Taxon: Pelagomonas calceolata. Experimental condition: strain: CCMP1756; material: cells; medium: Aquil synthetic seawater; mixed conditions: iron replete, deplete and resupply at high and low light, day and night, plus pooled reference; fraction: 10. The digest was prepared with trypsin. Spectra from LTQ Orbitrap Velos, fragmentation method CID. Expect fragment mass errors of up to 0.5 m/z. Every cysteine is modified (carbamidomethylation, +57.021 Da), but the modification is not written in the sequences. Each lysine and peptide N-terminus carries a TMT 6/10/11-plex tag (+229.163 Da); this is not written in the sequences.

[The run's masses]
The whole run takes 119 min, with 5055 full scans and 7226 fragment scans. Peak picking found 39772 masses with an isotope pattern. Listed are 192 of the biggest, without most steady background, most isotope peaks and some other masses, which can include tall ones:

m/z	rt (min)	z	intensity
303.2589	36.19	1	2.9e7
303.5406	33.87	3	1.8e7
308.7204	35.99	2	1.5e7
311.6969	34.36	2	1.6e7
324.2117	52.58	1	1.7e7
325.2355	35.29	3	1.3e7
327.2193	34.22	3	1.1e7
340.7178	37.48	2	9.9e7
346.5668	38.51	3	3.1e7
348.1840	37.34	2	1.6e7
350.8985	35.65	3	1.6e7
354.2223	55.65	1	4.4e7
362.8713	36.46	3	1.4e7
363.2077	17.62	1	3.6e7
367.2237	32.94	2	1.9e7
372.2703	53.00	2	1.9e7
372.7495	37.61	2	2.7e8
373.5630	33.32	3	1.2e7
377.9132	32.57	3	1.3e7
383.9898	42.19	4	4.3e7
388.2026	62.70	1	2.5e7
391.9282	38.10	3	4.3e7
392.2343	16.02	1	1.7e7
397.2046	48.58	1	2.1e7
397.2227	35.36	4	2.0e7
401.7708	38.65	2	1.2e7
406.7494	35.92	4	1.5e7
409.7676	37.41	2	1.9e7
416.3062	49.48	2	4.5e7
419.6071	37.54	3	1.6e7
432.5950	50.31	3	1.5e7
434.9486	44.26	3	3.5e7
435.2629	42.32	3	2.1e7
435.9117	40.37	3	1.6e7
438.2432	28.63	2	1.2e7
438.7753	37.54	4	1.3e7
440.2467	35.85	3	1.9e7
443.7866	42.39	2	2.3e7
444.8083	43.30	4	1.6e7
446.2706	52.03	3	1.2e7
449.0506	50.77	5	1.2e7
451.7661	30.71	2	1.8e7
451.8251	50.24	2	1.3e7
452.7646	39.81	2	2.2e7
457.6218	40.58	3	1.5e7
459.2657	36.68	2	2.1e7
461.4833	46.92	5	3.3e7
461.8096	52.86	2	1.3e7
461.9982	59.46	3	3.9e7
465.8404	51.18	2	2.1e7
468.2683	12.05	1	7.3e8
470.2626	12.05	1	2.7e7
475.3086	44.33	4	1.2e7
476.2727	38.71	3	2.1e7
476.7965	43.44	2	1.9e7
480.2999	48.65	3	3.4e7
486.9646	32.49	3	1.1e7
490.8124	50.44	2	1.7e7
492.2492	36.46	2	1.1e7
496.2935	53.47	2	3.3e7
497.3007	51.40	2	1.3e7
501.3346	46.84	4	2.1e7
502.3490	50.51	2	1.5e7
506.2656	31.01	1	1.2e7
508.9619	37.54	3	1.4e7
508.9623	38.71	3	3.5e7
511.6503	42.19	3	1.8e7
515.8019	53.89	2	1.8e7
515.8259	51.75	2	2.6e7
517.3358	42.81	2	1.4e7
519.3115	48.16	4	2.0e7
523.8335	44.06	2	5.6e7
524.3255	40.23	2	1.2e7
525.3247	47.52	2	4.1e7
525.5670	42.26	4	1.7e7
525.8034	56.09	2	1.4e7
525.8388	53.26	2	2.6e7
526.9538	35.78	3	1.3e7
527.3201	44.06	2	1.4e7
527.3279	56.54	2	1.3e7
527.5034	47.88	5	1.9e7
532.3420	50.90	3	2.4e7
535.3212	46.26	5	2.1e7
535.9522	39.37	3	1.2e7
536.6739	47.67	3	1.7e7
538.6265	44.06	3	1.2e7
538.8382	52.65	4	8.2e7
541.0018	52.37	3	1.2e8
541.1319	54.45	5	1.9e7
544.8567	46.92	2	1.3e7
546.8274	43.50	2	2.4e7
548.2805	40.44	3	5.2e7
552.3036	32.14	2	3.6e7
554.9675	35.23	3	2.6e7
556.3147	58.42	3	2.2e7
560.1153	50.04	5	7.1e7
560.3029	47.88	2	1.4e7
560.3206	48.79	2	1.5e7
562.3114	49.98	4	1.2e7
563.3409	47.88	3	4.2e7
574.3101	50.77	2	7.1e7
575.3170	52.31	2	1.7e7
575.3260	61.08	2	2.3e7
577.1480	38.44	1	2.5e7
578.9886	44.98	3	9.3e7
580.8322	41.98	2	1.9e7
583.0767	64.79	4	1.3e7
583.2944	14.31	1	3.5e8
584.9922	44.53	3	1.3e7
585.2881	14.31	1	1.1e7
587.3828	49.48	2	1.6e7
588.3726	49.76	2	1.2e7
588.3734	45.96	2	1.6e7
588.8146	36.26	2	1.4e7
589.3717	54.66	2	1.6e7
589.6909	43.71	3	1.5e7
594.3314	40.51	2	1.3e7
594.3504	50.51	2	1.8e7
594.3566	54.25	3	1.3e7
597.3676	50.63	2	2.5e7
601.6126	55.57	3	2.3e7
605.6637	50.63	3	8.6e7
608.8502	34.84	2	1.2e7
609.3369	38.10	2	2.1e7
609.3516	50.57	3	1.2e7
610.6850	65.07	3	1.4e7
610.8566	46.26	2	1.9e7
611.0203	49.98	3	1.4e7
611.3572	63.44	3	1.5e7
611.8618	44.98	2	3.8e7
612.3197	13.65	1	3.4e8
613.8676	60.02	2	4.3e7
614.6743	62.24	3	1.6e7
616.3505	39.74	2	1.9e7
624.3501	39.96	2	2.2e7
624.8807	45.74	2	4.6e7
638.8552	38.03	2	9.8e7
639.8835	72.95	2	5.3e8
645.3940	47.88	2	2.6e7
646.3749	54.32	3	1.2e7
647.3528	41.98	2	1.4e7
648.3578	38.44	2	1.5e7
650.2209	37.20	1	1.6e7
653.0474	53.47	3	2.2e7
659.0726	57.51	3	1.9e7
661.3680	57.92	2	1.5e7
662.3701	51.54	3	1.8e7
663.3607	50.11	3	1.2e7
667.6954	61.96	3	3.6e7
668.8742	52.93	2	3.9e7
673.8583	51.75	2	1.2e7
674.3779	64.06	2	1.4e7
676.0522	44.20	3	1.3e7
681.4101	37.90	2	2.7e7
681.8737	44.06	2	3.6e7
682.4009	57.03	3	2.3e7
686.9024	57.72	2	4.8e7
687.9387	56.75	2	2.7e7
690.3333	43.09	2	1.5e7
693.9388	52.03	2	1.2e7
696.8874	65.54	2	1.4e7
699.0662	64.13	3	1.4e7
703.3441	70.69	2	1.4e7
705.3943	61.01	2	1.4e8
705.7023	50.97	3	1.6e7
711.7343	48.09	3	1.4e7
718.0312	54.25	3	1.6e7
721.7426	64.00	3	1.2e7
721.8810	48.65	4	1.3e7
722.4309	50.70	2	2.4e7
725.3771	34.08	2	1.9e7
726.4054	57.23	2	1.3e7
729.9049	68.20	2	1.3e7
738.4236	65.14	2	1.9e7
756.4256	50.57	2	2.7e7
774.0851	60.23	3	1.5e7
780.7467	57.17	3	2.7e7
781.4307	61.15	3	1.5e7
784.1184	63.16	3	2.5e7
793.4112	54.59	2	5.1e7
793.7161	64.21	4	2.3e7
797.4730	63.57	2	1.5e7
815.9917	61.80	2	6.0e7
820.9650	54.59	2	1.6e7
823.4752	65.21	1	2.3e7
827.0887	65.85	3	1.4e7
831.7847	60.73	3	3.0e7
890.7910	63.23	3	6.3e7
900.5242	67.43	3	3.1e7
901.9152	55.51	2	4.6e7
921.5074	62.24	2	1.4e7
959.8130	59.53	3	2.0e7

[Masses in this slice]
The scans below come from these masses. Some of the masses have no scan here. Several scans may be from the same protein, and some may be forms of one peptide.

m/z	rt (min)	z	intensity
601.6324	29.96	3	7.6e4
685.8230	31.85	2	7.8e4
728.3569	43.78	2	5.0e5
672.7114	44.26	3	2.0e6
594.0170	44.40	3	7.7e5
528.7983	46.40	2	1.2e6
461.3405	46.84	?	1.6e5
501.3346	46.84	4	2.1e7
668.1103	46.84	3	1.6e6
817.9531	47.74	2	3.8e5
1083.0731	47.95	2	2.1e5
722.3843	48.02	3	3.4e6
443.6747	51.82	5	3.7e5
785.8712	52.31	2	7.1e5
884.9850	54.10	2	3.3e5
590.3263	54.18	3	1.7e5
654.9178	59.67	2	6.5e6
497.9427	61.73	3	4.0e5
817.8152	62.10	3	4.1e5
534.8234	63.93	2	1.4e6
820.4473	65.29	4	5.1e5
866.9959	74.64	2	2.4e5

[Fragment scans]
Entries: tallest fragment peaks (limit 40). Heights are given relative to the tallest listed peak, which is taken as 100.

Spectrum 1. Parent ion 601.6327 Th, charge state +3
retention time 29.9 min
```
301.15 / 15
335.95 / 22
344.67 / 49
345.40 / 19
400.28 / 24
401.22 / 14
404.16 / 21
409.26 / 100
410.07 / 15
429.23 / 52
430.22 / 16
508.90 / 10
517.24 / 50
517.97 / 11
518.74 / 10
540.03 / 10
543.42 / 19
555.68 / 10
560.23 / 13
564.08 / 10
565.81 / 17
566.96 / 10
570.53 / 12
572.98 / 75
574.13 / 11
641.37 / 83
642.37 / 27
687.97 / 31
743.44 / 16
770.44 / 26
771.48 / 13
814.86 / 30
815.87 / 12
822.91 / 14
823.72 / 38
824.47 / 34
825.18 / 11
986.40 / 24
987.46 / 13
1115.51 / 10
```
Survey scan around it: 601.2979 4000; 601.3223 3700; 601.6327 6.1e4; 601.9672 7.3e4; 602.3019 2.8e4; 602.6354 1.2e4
Ions assigned:
  404.16 y4
  560.23 y5 +R
  344.67 y6++ +Q
  409.26 y7++ +E
  517.24 y9++ +TD
  345.40 y9+++
  687.97 y12++ +PDE
  301.15 b1 +A
  429.23 b2 +Q
  641.37 b4 +PD
  770.44 b5 +E
  986.40 b7 +TD
  1115.51 b8 +E
  814.86 b13++
  400.28 y7-H2O++
  430.22 b2 isotope
  642.37 b4 isotope
  987.46 b7 isotope
Potential peptides:
1. AQPDETDEQRAASR: firm, 99%
From: EF-hand domain-containing protein (PECAL_1P09640, A0A8J2SAD4)

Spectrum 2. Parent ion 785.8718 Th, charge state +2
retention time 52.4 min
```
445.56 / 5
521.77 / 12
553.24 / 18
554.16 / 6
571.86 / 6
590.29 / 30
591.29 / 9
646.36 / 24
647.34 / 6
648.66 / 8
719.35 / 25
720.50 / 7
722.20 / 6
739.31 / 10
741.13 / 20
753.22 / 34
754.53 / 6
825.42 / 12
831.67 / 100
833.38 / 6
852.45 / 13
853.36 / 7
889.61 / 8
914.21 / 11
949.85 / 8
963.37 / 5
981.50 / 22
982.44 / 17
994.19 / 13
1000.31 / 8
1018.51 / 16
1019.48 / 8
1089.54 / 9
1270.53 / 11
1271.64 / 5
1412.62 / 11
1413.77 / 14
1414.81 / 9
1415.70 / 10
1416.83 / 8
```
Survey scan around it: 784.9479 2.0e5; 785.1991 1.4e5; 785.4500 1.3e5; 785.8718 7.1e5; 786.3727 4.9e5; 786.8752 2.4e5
Ions assigned:
  553.24 y4
  739.31 y6 +GE
  852.45 y7 +I
  981.50 y8 +E
  1270.53 y11 +SSD
  590.29 b4
  719.35 b5 +E
  1018.51 b8 +IGE
  1089.54 b9 +A
  722.20 y6-NH3
  963.37 y8-H2O
  554.16 y4 isotope
  591.29 b4 isotope
  720.50 b5 isotope
  853.36 y7 isotope
  982.44 y8 isotope
  1019.48 b8 isotope
  1271.64 y11 isotope
Potential peptides:
1. ASSDEIGEAFCR: firm, 99%
From: Alpha-D-phosphohexomutase alpha/beta/alpha domain-containing protein (PECAL_1P19360, A0A8J2S7M7)

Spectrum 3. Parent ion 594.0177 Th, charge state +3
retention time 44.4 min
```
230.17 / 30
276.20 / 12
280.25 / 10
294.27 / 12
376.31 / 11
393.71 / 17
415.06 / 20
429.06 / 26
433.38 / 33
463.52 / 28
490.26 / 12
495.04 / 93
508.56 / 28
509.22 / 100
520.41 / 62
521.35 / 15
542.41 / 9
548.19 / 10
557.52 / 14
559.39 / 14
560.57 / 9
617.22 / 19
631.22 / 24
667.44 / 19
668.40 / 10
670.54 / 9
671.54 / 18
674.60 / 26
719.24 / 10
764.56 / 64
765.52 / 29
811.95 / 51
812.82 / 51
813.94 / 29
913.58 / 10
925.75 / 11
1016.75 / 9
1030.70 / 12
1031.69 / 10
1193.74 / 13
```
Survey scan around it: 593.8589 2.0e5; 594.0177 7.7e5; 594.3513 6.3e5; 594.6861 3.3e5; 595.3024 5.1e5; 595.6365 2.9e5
Ions assigned:
  376.31 y1 +K
  433.38 y2 +G
  520.41 y3 +S
  667.44 y4 +F
  764.56 y5 +P
  1193.74 y9
  294.27 b1++ +K
  429.06 b4++ +PTA
  1016.75 b5 +C
  509.22 b5++
  557.52 b6++ +P
  631.22 b7++ +F
  674.60 b8++ +S
  521.35 y3 isotope
  668.40 y4 isotope
  765.52 y5 isotope
Potential peptides:
1. KPTACPFSGK: firm, 99%
From: Uncharacterized protein (PCAL00307_LOCUS826, A0A7S3ZK74)

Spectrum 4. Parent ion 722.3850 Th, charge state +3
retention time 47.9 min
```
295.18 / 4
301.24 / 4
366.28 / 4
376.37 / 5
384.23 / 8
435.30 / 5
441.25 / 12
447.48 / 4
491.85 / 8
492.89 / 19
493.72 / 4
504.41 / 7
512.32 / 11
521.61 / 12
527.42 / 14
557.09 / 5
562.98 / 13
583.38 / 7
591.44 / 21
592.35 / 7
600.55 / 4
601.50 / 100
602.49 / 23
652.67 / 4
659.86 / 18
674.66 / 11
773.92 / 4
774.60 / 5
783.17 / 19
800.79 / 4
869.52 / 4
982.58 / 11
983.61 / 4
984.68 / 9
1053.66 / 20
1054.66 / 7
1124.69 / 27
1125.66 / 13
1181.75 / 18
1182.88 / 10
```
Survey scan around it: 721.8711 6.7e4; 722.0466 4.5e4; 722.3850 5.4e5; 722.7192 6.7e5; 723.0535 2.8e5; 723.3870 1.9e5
Ions assigned:
  376.37 y1 +K
  447.48 y2 +A
  504.41 y3 +G
  601.50 y4 +P
  301.24 y4++
  984.68 y8
  492.89 y8++
  521.61 y9++ +G
  557.09 y10++ +A
  869.52 b5
  982.58 b6 +L
  491.85 b6++
  1053.66 b7 +A
  527.42 b7++
  1124.69 b8 +A
  562.98 b8++
  1181.75 b9 +G
  591.44 b9++
  783.17 b13++
  674.66 b11-H2O++
  773.92 b13-H2O++
  602.49 y4 isotope
  983.61 b6 isotope
  1054.66 b7 isotope
  1125.66 b8 isotope
  1182.88 b9 isotope
Potential peptides:
1. NTM(ox)NYLAAGPSAQPGAK: firm, 99%
From: Uncharacterized protein (PCAL00307_LOCUS65, A0A7S3ZIZ9)

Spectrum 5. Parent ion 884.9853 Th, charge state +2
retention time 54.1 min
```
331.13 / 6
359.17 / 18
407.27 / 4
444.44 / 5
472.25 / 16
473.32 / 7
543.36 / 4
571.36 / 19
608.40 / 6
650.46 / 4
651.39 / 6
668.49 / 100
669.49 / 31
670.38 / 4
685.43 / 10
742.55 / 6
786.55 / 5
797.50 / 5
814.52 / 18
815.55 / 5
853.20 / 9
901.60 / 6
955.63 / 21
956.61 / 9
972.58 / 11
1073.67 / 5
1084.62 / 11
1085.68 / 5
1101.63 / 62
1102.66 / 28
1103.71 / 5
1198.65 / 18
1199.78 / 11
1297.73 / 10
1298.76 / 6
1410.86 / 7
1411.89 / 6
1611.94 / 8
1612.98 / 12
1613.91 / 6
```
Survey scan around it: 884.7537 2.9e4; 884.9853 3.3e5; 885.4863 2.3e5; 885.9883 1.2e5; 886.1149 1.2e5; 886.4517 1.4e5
Ions assigned:
  668.49 y6
  955.63 y9 +SAE
  1084.62 y10 +E
  1297.73 y12 +VN
  1410.86 y13 +L
  359.17 b1 +E
  472.25 b2 +L
  685.43 b4 +VN
  814.52 b5 +E
  901.60 b6 +S
  972.58 b7 +A
  1101.63 b8 +E
  650.46 y6-H2O
  651.39 y6-NH3
  331.13 a1
  444.44 a2
  786.55 a5
  1073.67 a8
  571.36 y5 or b3
  1198.65 y11 or b9
  669.49 y6 isotope
  815.55 b5 isotope
  956.61 y9 isotope
  1085.68 y10 isotope
  1102.66 b8 isotope
  1298.76 y12 isotope
  1411.89 y13 isotope
Potential peptides:
1. ELVNESAEPPLVSR: firm, 99%
From: BspA family leucine-rich repeat surface protein (PECAL_3P23410, A0A8J2SI20)

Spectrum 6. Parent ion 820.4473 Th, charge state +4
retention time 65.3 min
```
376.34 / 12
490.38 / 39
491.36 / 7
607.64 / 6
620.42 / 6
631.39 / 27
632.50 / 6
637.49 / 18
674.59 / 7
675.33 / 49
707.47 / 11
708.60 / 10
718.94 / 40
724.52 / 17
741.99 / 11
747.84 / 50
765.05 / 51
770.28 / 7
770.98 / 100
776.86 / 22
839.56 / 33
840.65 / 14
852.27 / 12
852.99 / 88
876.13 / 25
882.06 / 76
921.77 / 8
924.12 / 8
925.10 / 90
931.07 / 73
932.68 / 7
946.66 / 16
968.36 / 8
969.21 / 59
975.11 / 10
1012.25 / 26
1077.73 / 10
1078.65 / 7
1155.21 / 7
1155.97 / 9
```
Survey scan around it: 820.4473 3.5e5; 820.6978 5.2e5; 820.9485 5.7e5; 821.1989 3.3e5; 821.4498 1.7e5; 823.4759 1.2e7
Ions assigned:
  376.34 y1 +K
  490.38 y2 +N
  637.49 y3 +F
  724.52 y4 +S
  839.56 y5 +D
  876.13 y14++
  765.05 b8++
  882.06 b10++ +AY
  607.64 b11+++ +G
  631.39 b12+++ +A
  747.84 b15+++ +MMS
  776.86 b16+++ +S
  620.42 y3-NH3
  1155.21 b16-H2O++
  707.47 y4-NH3 or b7++
  491.36 y2 isotope
Potential peptides:
1. KKQAAAQDAYGAMMSSLDSFNK: firm, 99%
From: Uncharacterized protein (PCAL00307_LOCUS65, A0A7S3ZIZ9)

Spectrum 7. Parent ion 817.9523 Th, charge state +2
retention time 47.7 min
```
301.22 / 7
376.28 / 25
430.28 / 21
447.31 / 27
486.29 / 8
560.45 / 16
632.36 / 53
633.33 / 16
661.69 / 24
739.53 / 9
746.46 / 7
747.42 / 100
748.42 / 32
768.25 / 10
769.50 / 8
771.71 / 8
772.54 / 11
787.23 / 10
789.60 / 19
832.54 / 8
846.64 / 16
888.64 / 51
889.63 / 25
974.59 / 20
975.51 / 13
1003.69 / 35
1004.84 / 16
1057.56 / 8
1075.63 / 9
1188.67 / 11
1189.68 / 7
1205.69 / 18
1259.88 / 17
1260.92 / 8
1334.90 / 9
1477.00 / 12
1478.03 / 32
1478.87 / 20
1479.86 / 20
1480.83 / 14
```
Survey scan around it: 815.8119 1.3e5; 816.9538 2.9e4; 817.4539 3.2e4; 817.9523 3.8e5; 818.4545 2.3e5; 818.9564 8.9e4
Ions assigned:
  376.28 y1 +K
  447.31 y2 +A
  560.45 y3 +L
  661.69 y4 +T
  789.60 y5 +Q
  888.64 y6 +V
  1003.69 y7 +D
  1205.69 y9 +SD
  1334.90 y10 +E
  301.22 b1 +A
  430.28 b2 +E
  632.36 b4 +SD
  747.42 b5 +D
  974.59 b7 +VQ
  1075.63 b8 +T
  1188.67 b9 +L
  772.54 y5-NH3
  1057.56 b8-H2O
  633.33 b4 isotope
  748.42 b5 isotope
  889.63 y6 isotope
  975.51 b7 isotope
  1004.84 y7 isotope
  1189.68 b9 isotope
Potential peptides:
1. AESDDVQTLAK: firm, 99%
From: TFIIS N-terminal domain-containing protein (PECAL_1P07190, A0A8J2WT29)

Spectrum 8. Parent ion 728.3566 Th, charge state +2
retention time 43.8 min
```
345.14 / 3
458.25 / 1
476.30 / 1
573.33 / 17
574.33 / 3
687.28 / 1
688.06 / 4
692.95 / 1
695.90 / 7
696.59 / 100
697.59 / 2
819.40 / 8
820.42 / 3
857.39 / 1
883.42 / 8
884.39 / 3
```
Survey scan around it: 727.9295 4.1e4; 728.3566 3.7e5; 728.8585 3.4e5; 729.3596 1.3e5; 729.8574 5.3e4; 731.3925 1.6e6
Ions assigned:
  883.42 y7
  345.14 b1 +D
  458.25 b2 +L
  573.33 b3 +D
  857.39 b6 +GQV
  574.33 b3 isotope
  884.39 y7 isotope
Potential peptides:
1. DLDGQVYNM(ox)R: good, 90%
From: Uncharacterized protein (PCAL00307_LOCUS65, A0A7S3ZIZ9)

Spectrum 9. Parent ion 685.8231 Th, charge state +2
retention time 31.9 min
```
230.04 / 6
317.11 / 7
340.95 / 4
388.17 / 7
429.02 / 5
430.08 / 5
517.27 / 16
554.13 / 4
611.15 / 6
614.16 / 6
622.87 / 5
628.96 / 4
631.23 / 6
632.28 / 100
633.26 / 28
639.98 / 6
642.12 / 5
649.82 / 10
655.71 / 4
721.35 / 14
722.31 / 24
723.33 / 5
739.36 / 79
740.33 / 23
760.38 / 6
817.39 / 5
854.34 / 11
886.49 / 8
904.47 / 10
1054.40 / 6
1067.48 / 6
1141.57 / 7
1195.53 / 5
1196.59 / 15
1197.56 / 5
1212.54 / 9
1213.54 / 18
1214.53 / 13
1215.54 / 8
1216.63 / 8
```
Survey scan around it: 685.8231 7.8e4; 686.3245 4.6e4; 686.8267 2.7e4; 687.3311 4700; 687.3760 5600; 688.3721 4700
Ions assigned:
  554.13 y4
  611.15 y5 +G
  739.36 y6 +Q
  854.34 y7 +D
  1054.40 y9 +AE
  317.11 b1 +S
  388.17 b2 +A
  517.27 b3 +E
  632.28 b4 +D
  760.38 b5 +Q
  817.39 b6 +G
  904.47 b7 +S
  1067.48 b8 +Y
  1196.59 b9 +E
  721.35 y6-H2O
  722.31 y6-NH3
  614.16 b4-H2O
  886.49 b7-H2O
  633.26 b4 isotope
  723.33 y6-NH3 isotope
  740.33 y6 isotope
  1197.56 b9 isotope
Potential peptides:
1. SAEDQGSYER: firm, 99%
From: NAD(P)-binding domain-containing protein (PECAL_4P21210, A0A8J2SKS8)

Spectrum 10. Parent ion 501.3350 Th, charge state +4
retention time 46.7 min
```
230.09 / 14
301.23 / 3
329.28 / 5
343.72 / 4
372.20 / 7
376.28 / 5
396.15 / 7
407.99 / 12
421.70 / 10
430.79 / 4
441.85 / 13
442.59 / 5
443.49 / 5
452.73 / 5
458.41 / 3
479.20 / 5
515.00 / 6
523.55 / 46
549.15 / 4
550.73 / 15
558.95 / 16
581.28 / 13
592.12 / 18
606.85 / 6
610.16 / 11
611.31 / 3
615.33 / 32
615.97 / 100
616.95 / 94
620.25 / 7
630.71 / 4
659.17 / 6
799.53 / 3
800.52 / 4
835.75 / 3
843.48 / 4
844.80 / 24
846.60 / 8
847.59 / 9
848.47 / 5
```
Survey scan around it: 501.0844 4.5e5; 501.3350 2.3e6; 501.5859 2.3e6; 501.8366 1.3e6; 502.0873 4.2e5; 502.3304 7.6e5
Ions assigned:
  376.28 y1 +K
  523.55 y6++
  581.28 y7++ +D
  630.71 y8++ +V
  659.17 y9++ +G
  558.95 y10+++ +K
  329.28 b1 +V
  421.70 b4++ +KGV
  550.73 b7++ +DAA
  606.85 b8++ +I
  301.23 a1
Potential peptides:
1. VKGVDAAIGKK: firm, 99%
From: Uncharacterized protein (PCAL00307_LOCUS65, A0A7S3ZIZ9)

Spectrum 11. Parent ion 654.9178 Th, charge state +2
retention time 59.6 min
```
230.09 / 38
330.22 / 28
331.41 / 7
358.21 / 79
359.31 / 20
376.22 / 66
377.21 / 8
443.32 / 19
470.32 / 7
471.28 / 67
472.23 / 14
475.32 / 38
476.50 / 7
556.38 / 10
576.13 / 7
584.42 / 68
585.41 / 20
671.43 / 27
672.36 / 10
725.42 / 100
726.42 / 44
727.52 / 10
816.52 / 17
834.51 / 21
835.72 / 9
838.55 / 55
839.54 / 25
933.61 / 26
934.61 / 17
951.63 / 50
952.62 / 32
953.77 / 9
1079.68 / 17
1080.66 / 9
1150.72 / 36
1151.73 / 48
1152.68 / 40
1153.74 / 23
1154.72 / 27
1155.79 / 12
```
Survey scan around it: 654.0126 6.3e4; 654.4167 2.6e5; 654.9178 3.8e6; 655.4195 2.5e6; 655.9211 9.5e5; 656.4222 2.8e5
Ions assigned:
  376.22 y1 +K
  475.32 y2 +V
  725.42 y4 +SY
  838.55 y5 +L
  951.63 y6 +L
  358.21 b1 +Q
  471.28 b2 +L
  584.42 b3 +L
  671.43 b4 +S
  834.51 b5 +Y
  816.52 b5-H2O
  330.22 a1
  443.32 a2
  556.38 a3
  933.61 b6 or y6-H2O
  359.31 b1 isotope
  377.21 y1 isotope
  472.23 b2 isotope
  585.41 b3 isotope
  672.36 b4 isotope
  726.42 y4 isotope
  839.54 y5 isotope
  952.62 y6 isotope
Potential peptides:
1. QLLSYVK: firm, 99%
From: Ribosomal protein S4 (PCAL00307_LOCUS1030, A0A7S4E264)

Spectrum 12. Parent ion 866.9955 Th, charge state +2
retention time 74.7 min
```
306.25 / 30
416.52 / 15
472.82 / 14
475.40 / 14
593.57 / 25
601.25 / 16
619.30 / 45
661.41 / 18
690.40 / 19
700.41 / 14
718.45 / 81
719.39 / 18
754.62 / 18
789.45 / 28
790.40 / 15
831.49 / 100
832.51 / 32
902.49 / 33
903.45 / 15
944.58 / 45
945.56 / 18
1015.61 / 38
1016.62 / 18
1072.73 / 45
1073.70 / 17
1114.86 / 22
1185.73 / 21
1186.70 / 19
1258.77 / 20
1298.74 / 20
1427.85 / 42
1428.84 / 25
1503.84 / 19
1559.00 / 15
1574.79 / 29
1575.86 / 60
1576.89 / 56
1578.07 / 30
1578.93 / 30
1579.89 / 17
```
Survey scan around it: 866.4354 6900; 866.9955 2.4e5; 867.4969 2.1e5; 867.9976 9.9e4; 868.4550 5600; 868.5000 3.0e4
Ions assigned:
  306.25 y2 +MR
  661.41 y5 +LLE
  789.45 y6 +Q
  902.49 y7 +L
  1015.61 y8 +L
  1114.86 y9 +V
  1258.77 y11 +GS
  475.40 b3 +GST
  619.30 b5 +GS
  718.45 b6 +V
  831.49 b7 +L
  944.58 b8 +L
  1072.73 b9 +Q
  1185.73 b10 +L
  1298.74 b11 +L
  1427.85 b12 +E
  1559.00 b13 +M
  601.25 b5-H2O
  700.41 b6-H2O
  690.40 a6
  719.39 b6 isotope
  790.40 y6 isotope
  832.51 b7 isotope
  903.45 y7 isotope
  945.56 b8 isotope
  1016.62 y8 isotope
  1073.70 b9 isotope
  1186.70 b10 isotope
Potential peptides:
1. GSTGSVLLQLLEMR: firm, 99%
From: Ribosomal protein S4 (PCAL00307_LOCUS1030, A0A7S4E264)

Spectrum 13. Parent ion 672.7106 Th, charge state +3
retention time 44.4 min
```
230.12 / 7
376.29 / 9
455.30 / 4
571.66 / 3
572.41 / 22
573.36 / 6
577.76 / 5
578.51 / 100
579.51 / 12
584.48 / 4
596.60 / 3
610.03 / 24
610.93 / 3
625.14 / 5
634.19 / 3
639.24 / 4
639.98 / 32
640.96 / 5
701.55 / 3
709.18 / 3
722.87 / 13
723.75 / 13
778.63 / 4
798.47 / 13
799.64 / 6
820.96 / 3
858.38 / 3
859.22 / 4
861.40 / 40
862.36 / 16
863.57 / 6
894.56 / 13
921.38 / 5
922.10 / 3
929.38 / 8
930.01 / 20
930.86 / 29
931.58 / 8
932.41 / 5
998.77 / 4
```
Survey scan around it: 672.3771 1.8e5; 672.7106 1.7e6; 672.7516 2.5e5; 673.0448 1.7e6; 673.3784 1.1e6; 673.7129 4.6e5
Ions assigned:
  376.29 y1 +K
  572.41 y3 +PV
  798.47 y5 +PE
  578.51 y6++ +K
  778.63 y10++
  858.38 y11++ +C
  861.40 b6
  610.03 b7++ +K
  722.87 b9++ +PE
  820.96 b11++ +PV
  573.36 y3 isotope
  799.64 y5 isotope
  862.36 b6 isotope
Potential peptides:
1. ACGPMDKPEPVK: firm, 99%
From: 40S ribosomal protein S15 (PCAL00307_LOCUS7456, A0A6U1LDI0)

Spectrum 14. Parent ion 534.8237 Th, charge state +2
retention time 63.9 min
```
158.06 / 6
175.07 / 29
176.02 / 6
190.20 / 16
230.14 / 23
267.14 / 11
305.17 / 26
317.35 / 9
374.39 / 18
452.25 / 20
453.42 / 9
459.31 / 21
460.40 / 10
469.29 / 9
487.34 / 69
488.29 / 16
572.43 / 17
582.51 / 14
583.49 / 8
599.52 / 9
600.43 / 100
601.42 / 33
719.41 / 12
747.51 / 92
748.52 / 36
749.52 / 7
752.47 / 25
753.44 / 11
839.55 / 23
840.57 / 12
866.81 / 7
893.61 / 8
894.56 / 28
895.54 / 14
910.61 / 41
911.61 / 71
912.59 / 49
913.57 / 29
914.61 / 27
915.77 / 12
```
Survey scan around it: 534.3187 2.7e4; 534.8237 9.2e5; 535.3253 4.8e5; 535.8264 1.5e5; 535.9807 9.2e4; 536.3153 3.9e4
Ions assigned:
  175.07 y1 +R
  752.47 y6
  317.35 b1 +S
  374.39 b2 +G
  487.34 b3 +I
  600.43 b4 +I
  747.51 b5 +F
  894.56 b6 +F
  158.06 y1-NH3
  305.17 y2-NH3
  452.25 y3-NH3
  459.31 a3
  572.43 a4
  469.29 y3 or b3-H2O
  582.51 y4 or b4-H2O
  488.29 b3 isotope
  601.42 b4 isotope
  748.52 b5 isotope
  753.44 y6 isotope
  895.54 b6 isotope
Potential peptides:
1. SGIIFFR: firm, 99%
From: Serine hydroxymethyltransferase (PECAL_5P21750, A0A8J2X2G0)

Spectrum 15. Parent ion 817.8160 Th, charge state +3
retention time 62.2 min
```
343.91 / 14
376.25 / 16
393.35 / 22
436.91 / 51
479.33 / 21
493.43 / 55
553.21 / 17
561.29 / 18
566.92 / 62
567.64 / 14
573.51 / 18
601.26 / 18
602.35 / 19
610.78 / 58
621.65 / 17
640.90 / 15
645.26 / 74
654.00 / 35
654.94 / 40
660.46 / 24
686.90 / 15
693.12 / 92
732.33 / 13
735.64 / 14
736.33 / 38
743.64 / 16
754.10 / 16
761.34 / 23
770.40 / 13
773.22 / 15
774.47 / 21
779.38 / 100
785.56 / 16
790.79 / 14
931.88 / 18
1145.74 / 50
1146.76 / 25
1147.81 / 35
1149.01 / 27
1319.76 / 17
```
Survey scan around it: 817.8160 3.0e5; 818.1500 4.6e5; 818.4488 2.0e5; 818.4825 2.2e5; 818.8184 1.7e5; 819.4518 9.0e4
Ions assigned:
  376.25 y3 +EEV
  1145.74 y8
  573.51 y8++
  1319.76 y10 +SS
  660.46 y10++
  790.79 y12++ +IF
  343.91 b2++ +KV
  785.56 b3 +V
  393.35 b3++
  436.91 b4++ +S
  493.43 b5++ +I
  566.92 b6++ +F
  610.78 b7++ +S
  654.00 b8++ +S
  931.88 b11++ +PTK
  621.65 b11+++
  693.12 b13+++ +VD
  1146.76 y8 isotope
Potential peptides:
1. KVVSIFSSPTKVDEEV: firm, 99%
From: PDZ domain-containing protein (PCAL00307_LOCUS11866, A0A7S4E885)

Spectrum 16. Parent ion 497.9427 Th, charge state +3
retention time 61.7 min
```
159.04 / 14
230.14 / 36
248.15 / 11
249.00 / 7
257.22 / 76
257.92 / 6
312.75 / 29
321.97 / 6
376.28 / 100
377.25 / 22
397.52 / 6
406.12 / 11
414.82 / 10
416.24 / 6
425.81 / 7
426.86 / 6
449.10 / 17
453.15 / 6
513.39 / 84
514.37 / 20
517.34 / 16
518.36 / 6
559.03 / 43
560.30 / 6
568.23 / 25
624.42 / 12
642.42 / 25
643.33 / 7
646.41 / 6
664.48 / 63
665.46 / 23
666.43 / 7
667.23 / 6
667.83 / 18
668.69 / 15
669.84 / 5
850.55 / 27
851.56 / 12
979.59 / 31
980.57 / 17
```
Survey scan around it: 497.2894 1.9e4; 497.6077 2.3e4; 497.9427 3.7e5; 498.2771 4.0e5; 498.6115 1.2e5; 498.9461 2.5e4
Ions assigned:
  376.28 y1 +K
  513.39 y2 +H
  257.22 y2++
  642.42 y3 +E
  321.97 y3++
  414.82 y4++ +W
  416.24 b1 +W
  517.34 b2 +T
  664.48 b3 +F
  850.55 b4 +W
  425.81 b4++
  979.59 b5 +E
  559.03 b6++ +H
  624.42 y3-H2O
  646.41 b3-H2O
  159.04 immonium W
  377.25 y1 isotope
  514.37 y2 isotope
  518.36 b2 isotope
  643.33 y3 isotope
  665.46 b3 isotope
  851.56 b4 isotope
  980.57 b5 isotope
Potential peptides:
1. WTFWEHK: firm, 99%
From: Eukaryotic translation initiation factor 4E (PCAL00307_LOCUS21281, A0A7S4A7C5)

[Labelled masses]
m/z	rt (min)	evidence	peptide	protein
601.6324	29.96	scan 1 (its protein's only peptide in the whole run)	AQPDETDEQRAASR	EF-hand domain-containing protein (A0A8J2SAD4) (rests on one peptide)
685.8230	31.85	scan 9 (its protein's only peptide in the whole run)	SAEDQGSYER	NAD(P)-binding domain-containing protein (A0A8J2SKS8) (rests on one peptide)
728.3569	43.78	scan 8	DLDGQVYNM(ox)R	Uncharacterized protein (A0A7S3ZIZ9)
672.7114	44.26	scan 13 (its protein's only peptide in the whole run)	ACGPMDKPEPVK	40S ribosomal protein S15 (A0A6U1LDI0) (rests on one peptide)
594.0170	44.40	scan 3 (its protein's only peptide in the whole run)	KPTACPFSGK	Uncharacterized protein (A0A7S3ZK74) (rests on one peptide)
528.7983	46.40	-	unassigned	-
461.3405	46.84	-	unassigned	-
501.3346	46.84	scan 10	VKGVDAAIGKK	Uncharacterized protein (A0A7S3ZIZ9)
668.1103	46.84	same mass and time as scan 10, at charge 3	VKGVDAAIGKK	Uncharacterized protein (A0A7S3ZIZ9)
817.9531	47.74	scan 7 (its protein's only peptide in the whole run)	AESDDVQTLAK	TFIIS N-terminal domain-containing protein (A0A8J2WT29) (rests on one peptide)
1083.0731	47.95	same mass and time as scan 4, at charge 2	NTM(ox)NYLAAGPSAQPGAK	Uncharacterized protein (A0A7S3ZIZ9)
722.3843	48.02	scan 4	NTM(ox)NYLAAGPSAQPGAK	Uncharacterized protein (A0A7S3ZIZ9)
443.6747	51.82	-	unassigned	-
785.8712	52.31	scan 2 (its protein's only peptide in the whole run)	ASSDEIGEAFCR	Alpha-D-phosphohexomutase alpha/beta/alpha domain-containing protein (A0A8J2S7M7) (rests on one peptide)
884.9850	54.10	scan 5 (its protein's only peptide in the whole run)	ELVNESAEPPLVSR	BspA family leucine-rich repeat surface protein (A0A8J2SI20) (rests on one peptide)
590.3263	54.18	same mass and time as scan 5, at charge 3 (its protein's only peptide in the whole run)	ELVNESAEPPLVSR	BspA family leucine-rich repeat surface protein (A0A8J2SI20) (rests on one peptide)
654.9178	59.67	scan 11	QLLSYVK	Ribosomal protein S4 (A0A7S4E264)
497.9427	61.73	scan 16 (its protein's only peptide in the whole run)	WTFWEHK	Eukaryotic translation initiation factor 4E (A0A7S4A7C5) (rests on one peptide)
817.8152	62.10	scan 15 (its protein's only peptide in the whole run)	KVVSIFSSPTKVDEEV	PDZ domain-containing protein (A0A7S4E885) (rests on one peptide)
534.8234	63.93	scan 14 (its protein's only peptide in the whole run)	SGIIFFR	Serine hydroxymethyltransferase (A0A8J2X2G0) (rests on one peptide)
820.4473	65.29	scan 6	KKQAAAQDAYGAMMSSLDSFNK	Uncharacterized protein (A0A7S3ZIZ9)
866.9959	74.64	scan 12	GSTGSVLLQLLEMR	Ribosomal protein S4 (A0A7S4E264)

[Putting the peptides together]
- Scans 4, 6, 8 and 10: 4 peptides of Uncharacterized protein (PCAL00307_LOCUS65, A0A7S3ZIZ9). These scans cover residues 140-150, 158-184 and 204-225 of its 227 residues.
- Scans 11 and 12: 2 peptides of Ribosomal protein S4 (PCAL00307_LOCUS1030, A0A7S4E264). These scans cover residues 71-77 and 84-97 of its 155 residues.